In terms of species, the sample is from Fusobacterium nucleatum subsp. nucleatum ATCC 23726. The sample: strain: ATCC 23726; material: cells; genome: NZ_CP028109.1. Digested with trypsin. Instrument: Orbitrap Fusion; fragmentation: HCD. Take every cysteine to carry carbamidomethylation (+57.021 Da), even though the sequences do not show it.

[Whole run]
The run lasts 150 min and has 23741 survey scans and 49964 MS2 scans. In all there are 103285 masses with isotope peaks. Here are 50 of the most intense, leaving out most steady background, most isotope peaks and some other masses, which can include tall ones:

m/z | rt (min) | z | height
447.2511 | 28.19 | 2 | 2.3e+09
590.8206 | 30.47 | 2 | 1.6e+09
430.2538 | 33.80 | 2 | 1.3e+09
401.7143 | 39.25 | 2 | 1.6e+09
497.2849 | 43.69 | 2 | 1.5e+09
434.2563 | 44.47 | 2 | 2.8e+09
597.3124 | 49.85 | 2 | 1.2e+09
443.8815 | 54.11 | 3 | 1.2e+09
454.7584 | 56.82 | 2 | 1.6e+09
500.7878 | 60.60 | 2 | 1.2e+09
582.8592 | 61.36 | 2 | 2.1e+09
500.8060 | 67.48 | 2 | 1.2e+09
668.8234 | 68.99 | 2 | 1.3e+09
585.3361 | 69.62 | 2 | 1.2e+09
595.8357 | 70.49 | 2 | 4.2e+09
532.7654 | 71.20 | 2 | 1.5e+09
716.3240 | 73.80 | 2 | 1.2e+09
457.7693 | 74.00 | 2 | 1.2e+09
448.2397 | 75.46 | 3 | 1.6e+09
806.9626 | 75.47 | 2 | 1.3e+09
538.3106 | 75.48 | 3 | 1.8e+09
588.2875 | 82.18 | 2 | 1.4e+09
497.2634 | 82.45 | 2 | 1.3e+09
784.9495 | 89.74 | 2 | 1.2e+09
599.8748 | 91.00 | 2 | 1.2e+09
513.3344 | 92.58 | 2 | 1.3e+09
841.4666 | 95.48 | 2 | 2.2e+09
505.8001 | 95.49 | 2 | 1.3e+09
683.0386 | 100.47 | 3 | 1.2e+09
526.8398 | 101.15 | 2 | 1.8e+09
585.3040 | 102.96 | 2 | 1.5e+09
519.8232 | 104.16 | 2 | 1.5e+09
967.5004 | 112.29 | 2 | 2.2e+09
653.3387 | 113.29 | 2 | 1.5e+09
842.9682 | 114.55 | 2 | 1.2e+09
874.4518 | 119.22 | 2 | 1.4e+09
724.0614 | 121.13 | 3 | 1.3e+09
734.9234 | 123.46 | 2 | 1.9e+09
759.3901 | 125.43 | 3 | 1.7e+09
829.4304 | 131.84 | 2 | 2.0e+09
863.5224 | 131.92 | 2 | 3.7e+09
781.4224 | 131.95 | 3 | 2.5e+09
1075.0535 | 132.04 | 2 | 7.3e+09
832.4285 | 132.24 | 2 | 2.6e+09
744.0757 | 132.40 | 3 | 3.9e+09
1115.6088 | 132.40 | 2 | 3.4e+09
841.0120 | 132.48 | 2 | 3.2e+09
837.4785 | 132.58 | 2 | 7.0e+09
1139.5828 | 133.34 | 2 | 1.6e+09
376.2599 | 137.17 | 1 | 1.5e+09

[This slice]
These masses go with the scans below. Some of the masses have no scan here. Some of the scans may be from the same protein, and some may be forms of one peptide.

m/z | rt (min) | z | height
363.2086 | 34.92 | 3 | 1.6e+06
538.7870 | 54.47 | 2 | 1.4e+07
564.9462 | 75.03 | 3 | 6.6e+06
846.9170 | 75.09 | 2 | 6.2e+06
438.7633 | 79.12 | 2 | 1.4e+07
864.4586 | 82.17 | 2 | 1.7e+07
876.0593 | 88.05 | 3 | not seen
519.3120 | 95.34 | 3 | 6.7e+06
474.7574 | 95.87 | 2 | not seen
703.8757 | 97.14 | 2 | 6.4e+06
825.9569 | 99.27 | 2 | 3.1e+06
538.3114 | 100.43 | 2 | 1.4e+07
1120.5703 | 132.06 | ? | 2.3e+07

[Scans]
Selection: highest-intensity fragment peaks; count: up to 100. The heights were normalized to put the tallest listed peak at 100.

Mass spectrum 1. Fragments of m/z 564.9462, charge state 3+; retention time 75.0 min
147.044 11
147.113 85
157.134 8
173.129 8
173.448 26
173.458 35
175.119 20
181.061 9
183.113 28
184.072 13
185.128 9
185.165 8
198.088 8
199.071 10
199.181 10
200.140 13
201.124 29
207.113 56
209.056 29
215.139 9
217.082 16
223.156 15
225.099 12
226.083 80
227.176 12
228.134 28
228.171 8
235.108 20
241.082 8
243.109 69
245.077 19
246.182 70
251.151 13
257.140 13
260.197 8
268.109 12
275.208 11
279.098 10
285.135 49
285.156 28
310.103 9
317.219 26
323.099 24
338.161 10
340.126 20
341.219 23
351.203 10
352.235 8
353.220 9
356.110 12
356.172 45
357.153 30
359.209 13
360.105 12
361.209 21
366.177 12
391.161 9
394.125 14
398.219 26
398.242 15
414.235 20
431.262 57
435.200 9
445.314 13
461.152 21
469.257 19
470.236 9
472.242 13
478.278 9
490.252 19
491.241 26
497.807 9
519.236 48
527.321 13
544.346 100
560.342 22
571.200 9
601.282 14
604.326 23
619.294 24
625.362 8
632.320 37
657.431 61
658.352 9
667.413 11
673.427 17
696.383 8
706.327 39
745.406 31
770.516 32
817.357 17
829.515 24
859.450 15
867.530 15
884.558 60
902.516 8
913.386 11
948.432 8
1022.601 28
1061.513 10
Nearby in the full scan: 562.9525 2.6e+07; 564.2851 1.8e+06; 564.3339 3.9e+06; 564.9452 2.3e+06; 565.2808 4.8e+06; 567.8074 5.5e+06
Assignments:
147.113 → y1
207.113 → a2
228.171 → y2-18
235.108 → b2
246.182 → y2
341.219 → internal ILN
356.172 → internal AFH
361.209 → y3
398.219 → internal FHI
461.152 → internal SEED
469.257 → internal AFHI
472.242 → y4-18
478.278 → internal HILN
490.252 → y4
491.241 → a4
519.236 → b4
601.282 → y5-18
604.326 → a5
619.294 → y5
632.320 → b5
706.327 → y6
745.406 → b6
817.357 → y7-17
859.450 → b7
948.432 → y8
1061.513 → y9
Best hit: YAFHILNQSEEDVK
Reliability: 99%
Probable co-eluting peptide: NQNLILNGIK [z=2] - b2 243.109, y2 260.197, y3 317.219, b3 357.153, y4 431.262, b4 470.236, y5 544.346, y6 657.431, y7 770.516, y8 884.558

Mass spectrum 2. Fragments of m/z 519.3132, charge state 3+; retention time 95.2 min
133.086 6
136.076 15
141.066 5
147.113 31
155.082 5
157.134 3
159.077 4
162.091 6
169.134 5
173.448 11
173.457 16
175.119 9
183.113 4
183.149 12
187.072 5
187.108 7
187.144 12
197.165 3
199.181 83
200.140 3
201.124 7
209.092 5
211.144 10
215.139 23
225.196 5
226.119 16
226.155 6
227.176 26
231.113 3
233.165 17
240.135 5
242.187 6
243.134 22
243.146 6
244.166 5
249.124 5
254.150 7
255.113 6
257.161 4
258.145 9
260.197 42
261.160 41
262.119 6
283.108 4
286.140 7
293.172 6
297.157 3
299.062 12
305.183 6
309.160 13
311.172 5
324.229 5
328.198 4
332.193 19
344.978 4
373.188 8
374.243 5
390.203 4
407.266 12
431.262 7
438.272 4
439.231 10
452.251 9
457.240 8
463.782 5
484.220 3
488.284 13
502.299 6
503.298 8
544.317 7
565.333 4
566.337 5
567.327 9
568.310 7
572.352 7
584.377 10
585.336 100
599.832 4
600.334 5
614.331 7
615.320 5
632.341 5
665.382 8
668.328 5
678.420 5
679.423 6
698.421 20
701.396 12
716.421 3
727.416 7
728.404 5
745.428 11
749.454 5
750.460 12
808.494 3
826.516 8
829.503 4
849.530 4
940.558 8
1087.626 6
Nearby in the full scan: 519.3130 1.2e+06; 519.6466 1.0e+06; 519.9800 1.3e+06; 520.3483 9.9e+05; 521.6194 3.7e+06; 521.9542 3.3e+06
Assignments:
147.113 → y1
199.181 → a2
227.176 → b2
254.150 → internal PGV
257.161 → y2-18
258.145 → y2-17
293.172 → y6^2
311.172 → internal PGVG
332.193 → y3
390.203 → internal LEF
431.262 → y4
439.231 → internal PGVGQ
488.284 → y5
503.298 → internal FNKL
544.317 → y10^2
568.310 → y6-17
585.336 → y6
599.832 → y11-18^2
600.334 → y11-18^2 13C
665.382 → y12^2
698.421 → y7
826.516 → y8
940.558 → y9
1087.626 → y10
Best hit: LILEFNKLPGVGQK
Reliability: 99%

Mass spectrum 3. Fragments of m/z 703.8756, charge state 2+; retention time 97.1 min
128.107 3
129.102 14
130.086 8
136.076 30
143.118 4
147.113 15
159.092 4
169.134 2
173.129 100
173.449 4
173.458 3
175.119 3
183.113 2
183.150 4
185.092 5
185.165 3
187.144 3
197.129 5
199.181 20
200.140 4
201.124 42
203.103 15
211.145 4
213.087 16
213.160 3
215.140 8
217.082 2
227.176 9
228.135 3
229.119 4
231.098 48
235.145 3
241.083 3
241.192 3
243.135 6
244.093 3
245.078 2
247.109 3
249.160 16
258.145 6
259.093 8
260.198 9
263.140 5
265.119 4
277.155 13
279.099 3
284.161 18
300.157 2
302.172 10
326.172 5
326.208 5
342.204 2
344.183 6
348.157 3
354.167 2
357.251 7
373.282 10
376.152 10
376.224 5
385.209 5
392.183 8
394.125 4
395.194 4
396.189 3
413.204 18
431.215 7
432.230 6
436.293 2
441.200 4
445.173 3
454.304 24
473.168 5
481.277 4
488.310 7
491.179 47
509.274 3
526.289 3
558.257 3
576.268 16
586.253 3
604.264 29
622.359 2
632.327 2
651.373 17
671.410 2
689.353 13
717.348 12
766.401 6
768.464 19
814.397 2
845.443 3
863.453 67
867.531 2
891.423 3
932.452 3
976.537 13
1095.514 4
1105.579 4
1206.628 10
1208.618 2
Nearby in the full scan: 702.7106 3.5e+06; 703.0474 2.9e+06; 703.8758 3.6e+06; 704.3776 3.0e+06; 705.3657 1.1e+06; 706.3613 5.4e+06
Assignments:
129.102 → y1-18
130.086 → y1-17
136.076 → Y immonium
147.113 → y1
173.129 → a2
183.113 → b2-18
183.150 → internal LP-28
185.092 → internal PD-28
187.144 → internal IT-28
197.129 → internal IT-18
199.181 → internal LL-28
201.124 → b2
203.103 → internal TE-28
211.145 → internal LP
213.087 → internal PD
215.140 → internal IT
227.176 → internal LL
229.119 → internal DL
231.098 → internal TE
243.135 → internal EL
260.198 → y2
279.099 → internal DY
284.161 → b3-18
302.172 → b3
326.172 → internal LPD
342.204 → internal DLL
344.183 → internal ITE
373.282 → y3
376.152 → internal PDY
392.183 → internal YDL
394.125 → internal DYD
413.204 → b4-18
431.215 → b4
432.230 → y7^2
488.310 → y4
491.179 → internal PDYD
526.289 → b5-18
604.264 → internal PDYDL
651.373 → y5
717.348 → internal PDYDLL
766.401 → y6
845.443 → y7-18
863.453 → y7
976.537 → y8
1105.579 → y9
1206.628 → y10
Best hit: SITELPDYDLLK
Reliability: 99%

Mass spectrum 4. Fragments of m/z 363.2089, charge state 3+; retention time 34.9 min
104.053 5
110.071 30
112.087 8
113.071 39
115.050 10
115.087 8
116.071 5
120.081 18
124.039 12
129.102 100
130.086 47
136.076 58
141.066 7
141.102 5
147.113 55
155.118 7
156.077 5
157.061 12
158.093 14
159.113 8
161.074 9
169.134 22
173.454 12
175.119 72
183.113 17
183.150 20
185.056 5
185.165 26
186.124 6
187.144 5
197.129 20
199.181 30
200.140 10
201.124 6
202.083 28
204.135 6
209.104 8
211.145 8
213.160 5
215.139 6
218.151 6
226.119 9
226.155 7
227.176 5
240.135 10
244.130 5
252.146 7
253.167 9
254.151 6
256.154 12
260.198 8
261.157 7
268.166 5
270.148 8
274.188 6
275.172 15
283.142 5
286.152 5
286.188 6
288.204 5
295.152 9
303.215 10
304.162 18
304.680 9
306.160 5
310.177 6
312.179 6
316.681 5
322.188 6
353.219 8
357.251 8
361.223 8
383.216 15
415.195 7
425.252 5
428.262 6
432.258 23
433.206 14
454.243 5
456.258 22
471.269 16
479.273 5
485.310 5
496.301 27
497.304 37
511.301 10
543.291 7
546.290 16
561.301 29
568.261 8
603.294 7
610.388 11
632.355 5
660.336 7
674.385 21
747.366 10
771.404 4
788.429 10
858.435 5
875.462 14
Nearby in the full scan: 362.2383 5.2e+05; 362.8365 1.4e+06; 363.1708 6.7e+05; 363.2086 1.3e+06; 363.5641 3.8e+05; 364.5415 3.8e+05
Assignments:
112.087 → R-17 immonium
129.102 → y1-18
130.086 → y1-17
147.113 → y1
185.165 → a2
213.160 → b2
286.188 → y2-17
303.215 → y2
432.258 → y3
543.291 → y4-18
561.301 → y4
674.385 → y5
771.404 → y6-17
788.429 → y6
858.435 → y7-17
875.462 → y7
Best hit: IVSNLEERK
Reliability: 99%

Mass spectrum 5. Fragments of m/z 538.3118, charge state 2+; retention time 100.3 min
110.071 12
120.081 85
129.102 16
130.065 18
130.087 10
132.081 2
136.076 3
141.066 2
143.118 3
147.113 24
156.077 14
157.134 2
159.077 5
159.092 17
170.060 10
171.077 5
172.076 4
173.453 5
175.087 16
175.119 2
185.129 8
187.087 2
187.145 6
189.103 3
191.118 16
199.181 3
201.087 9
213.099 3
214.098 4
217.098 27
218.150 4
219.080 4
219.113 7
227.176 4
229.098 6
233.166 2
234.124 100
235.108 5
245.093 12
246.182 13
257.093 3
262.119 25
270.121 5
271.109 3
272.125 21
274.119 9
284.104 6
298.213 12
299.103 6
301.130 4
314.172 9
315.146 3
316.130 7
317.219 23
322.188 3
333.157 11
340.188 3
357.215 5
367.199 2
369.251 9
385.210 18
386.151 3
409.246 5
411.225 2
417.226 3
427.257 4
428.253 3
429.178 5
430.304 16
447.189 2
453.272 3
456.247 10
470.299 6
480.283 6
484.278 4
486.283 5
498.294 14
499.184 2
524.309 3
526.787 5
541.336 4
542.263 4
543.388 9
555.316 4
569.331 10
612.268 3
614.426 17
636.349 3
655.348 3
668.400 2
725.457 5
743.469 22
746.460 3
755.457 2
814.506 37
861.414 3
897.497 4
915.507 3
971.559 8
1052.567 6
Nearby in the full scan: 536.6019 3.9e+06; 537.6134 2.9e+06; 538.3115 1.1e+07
Assignments:
120.081 → F immonium
129.102 → y1-18
130.087 → y1-17
147.113 → y1
157.134 → internal AL-28
185.129 → internal AL
191.118 → internal FA-28
199.181 → internal LL-28
201.087 → internal AE
219.113 → internal FA
227.176 → internal LL
234.124 → a2
245.093 → b2-17
246.182 → y2
262.119 → b2
272.125 → internal AEA
298.213 → internal ALL
314.172 → internal EAL
315.146 → b3-18
316.130 → b3-17
317.219 → y3
333.157 → b3
369.251 → internal ALLA
385.210 → internal AEAL
427.257 → internal EALL
430.304 → y4
543.388 → y5
614.426 → y6
725.457 → y7-18
743.469 → y7
814.506 → y8
Best hit: NFAEALLAVK
Reliability: 99%

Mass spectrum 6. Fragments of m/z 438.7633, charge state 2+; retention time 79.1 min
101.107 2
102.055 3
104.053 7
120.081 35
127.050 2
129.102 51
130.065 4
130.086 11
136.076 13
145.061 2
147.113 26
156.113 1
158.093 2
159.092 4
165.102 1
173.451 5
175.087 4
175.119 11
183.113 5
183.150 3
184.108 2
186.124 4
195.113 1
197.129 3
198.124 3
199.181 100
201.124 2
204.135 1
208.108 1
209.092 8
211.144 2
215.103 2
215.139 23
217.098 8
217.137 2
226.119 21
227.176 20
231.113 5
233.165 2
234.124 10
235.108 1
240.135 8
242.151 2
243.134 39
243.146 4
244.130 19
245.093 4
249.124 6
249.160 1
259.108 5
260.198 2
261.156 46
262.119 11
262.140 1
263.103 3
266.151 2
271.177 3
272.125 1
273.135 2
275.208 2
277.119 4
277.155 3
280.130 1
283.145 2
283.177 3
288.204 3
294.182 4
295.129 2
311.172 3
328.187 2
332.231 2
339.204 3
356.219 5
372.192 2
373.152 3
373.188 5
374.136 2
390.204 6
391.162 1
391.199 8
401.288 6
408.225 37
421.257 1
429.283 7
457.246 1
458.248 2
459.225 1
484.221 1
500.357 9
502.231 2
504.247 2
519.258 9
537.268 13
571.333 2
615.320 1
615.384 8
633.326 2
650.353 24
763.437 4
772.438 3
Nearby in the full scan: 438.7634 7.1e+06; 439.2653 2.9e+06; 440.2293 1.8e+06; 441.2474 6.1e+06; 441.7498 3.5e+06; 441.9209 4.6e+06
Relative to scan 2, this peptide measures about 679.41 Da lighter. Shared peaks include that scan's b2 and y1. Moved by the same mass: that scan's y9 to 261.156 (y2 here), y10 to 408.225 (y3 here).
Assignments:
101.107 → K immonium
102.055 → E immonium
120.081 → F immonium
129.102 → y1-18
130.086 → y1-17
147.113 → y1
199.181 → a2
215.139 → internal LE-28
227.176 → b2
234.124 → internal FN-28
243.134 → internal LE
243.146 → y2-18
244.130 → y2-17
249.124 → internal EF-28
259.108 → internal EF-18
261.156 → y2
262.119 → internal FN
277.119 → internal EF
356.219 → internal ILE
372.192 → internal LEF-18
373.152 → internal EFN-18
390.204 → internal LEF
391.162 → internal EFN
391.199 → y3-17
408.225 → y3
504.247 → internal LEFN
519.258 → y4-18
537.268 → y4
633.326 → y5-17
650.353 → y5
763.437 → y6
Best hit: LILEFNK
Reliability: 90%

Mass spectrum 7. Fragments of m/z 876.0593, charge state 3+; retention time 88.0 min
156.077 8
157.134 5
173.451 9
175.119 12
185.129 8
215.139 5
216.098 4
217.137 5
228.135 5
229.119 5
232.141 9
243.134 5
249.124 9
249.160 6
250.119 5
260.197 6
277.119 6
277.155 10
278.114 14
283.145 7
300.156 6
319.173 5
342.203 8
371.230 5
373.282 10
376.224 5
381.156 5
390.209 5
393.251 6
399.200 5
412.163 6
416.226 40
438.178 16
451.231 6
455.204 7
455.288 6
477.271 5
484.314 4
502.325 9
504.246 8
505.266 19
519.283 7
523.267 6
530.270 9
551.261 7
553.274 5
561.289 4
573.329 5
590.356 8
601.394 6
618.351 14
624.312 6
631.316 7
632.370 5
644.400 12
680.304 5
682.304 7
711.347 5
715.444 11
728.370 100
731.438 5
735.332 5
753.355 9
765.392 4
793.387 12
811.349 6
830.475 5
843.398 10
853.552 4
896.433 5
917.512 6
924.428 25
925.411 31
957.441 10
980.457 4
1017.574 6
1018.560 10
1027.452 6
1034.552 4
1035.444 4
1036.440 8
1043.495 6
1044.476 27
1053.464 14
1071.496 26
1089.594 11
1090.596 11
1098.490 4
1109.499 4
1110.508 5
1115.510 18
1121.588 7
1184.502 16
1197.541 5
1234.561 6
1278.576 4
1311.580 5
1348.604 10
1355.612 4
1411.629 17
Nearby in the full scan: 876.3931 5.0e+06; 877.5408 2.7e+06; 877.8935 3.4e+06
Assignments: no assignments
Best hit: none found

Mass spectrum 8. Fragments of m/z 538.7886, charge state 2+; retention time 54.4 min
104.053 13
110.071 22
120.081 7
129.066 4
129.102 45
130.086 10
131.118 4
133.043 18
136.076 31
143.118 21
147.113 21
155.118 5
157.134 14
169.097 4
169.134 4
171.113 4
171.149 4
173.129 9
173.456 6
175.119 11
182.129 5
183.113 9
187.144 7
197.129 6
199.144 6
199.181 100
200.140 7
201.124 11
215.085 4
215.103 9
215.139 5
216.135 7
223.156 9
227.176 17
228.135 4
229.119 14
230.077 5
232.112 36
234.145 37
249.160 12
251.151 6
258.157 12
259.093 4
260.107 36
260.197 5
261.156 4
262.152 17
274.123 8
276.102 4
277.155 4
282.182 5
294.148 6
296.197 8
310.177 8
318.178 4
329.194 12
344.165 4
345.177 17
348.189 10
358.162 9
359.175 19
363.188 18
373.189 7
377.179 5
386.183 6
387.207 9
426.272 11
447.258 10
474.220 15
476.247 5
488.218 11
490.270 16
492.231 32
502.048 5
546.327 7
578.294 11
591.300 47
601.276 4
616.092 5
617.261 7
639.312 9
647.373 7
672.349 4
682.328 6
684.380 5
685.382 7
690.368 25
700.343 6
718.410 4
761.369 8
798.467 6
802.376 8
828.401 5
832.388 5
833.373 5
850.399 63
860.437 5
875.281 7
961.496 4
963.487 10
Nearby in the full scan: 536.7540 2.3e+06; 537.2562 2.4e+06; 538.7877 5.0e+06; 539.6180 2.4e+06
Assignments:
129.102 → y1-18
130.086 → y1-17
133.043 → C(cam) immonium
147.113 → y1
199.181 → a2
216.135 → y2-18
227.176 → b2
234.145 → y2
345.177 → y3-18
358.162 → internal VEE
359.175 → internal CVV
363.188 → y3
373.189 → internal ICV
387.207 → b3
474.220 → y4-18
488.218 → internal CVVE
492.231 → y4
591.300 → y5
690.368 → y6
832.388 → y7-18
833.373 → y7-17
850.399 → y7
963.487 → y8
Best hit: IICVVEESK
Reliability: 99%
Probable co-eluting peptide: TFHTGGVAGAATVVNSK [z=3] - y3 348.189, b3 386.183, y4 447.258, y5 546.327, b6 601.276, y6 647.373, b7 700.343, y7 718.410, b9 828.401

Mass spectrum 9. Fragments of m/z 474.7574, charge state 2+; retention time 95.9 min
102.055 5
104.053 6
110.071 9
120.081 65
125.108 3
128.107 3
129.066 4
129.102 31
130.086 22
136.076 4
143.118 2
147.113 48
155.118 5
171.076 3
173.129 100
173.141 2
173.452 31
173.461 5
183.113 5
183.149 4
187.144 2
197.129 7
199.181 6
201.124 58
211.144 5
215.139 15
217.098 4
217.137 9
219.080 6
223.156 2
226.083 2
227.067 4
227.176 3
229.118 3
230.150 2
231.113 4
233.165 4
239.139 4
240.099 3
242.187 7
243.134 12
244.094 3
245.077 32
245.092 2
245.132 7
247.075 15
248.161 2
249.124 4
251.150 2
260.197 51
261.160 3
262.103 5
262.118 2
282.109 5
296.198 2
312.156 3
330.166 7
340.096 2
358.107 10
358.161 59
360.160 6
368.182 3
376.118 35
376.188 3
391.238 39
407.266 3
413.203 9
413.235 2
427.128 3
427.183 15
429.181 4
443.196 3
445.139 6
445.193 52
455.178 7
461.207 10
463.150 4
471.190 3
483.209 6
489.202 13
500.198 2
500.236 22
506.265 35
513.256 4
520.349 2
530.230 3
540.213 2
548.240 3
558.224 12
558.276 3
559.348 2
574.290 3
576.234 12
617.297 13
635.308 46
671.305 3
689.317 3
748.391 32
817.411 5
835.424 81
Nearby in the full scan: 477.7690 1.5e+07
Assignments:
102.055 → E immonium
104.053 → M immonium
129.102 → y1-18
130.086 → y1-17
147.113 → y1
173.129 → a2
183.113 → b2-18
201.124 → b2
215.139 → internal IE-28
217.137 → internal ML-28
219.080 → internal DM-28
227.067 → internal ED-18
242.187 → y2-18
243.134 → internal IE
245.077 → internal ED
245.132 → internal ML
247.075 → internal DM
260.197 → y2
296.198 → b3-18
312.156 → internal SIE-18
330.166 → internal SIE
358.107 → internal EDM-18
358.161 → internal IED
360.160 → internal DML
376.118 → internal EDM
391.238 → y3
445.193 → internal SIED
489.202 → internal IEDM
506.265 → y4
558.276 → b5
617.297 → y5-18
635.308 → y5
671.305 → b6-18
689.317 → b6
748.391 → y6
817.411 → y7-18
835.424 → y7
Best hit: ISIEDMLK
Reliability: 99%

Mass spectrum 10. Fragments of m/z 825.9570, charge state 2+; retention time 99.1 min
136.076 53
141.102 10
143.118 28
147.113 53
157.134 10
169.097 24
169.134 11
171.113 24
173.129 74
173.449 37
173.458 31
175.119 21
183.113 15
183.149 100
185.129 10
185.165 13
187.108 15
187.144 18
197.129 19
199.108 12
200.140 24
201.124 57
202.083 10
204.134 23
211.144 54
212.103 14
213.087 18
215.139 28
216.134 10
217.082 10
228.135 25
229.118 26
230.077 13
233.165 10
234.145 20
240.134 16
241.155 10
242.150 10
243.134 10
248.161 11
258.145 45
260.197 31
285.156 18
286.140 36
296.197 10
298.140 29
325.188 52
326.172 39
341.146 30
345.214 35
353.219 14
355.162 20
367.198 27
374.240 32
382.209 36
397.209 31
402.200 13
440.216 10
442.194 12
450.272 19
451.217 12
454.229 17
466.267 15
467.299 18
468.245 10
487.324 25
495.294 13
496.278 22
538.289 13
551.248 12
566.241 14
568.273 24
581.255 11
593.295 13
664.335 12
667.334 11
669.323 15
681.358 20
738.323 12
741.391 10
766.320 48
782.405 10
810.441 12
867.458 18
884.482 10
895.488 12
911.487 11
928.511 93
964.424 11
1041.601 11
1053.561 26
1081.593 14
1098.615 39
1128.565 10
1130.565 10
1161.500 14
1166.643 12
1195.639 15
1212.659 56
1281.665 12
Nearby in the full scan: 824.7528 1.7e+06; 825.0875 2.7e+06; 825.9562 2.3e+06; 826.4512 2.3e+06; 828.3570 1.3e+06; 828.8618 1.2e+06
Assignments:
147.113 → y1
201.124 → a2
229.118 → b2
260.197 → y2
285.156 → internal LNG
325.188 → internal PLN
326.172 → b3
341.146 → internal PNE
374.240 → y3
382.209 → internal PLNG
440.216 → internal DPLN
442.194 → internal TPNE
454.229 → internal PNEL
487.324 → y4
495.294 → internal PLNGI
568.273 → internal PNELN
593.295 → b6-17
681.358 → internal PNELNI
810.441 → y7-17
911.487 → y8-17
928.511 → y8
1041.601 → y9
1081.593 → y10-17
1098.615 → y10
1195.639 → y11-17
1212.659 → y11
Best hit: LDPLNGITPNELNIK
Reliability: 99%
Probable co-eluting peptide: MYRDAEPTQSVLTITSNVVYGK [z=3] - y2 204.134, y3 367.198, y4 466.267, b4 566.241, b6 766.320, y8 867.458, b8 964.424

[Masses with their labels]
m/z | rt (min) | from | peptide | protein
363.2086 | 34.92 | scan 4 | IVSNLEERK | scpB
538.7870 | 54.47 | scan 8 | IICVVEESK | recR
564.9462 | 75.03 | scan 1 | YAFHILNQSEEDVK | recR
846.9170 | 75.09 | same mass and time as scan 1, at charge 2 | YAFHILNQSEEDVK | recR
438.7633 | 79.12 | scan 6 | LILEFNK | recR
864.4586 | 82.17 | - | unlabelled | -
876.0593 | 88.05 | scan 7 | unlabelled | -
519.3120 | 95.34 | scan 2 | LILEFNKLPGVGQK | recR
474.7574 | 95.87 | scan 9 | ISIEDMLK | scpB
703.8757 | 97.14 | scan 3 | SITELPDYDLLK | scpB
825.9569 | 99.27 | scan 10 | LDPLNGITPNELNIK | recR
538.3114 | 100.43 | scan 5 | NFAEALLAVK | recR
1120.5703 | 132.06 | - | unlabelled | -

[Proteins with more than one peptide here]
- Scans 1, 2, 5, 6, 8 and 10: 6 peptides of Recombination protein RecR (recR, Q8RG96). These scans cover residues 9-22, 27-50, 80-88 and 110-124 of its 197 residues.
- Scans 3, 4 and 9: 3 peptides of Segregation and condensation protein B (scpB, D5RDX4). These scans cover residues 29-36, 117-125 and 156-167 of its 181 residues.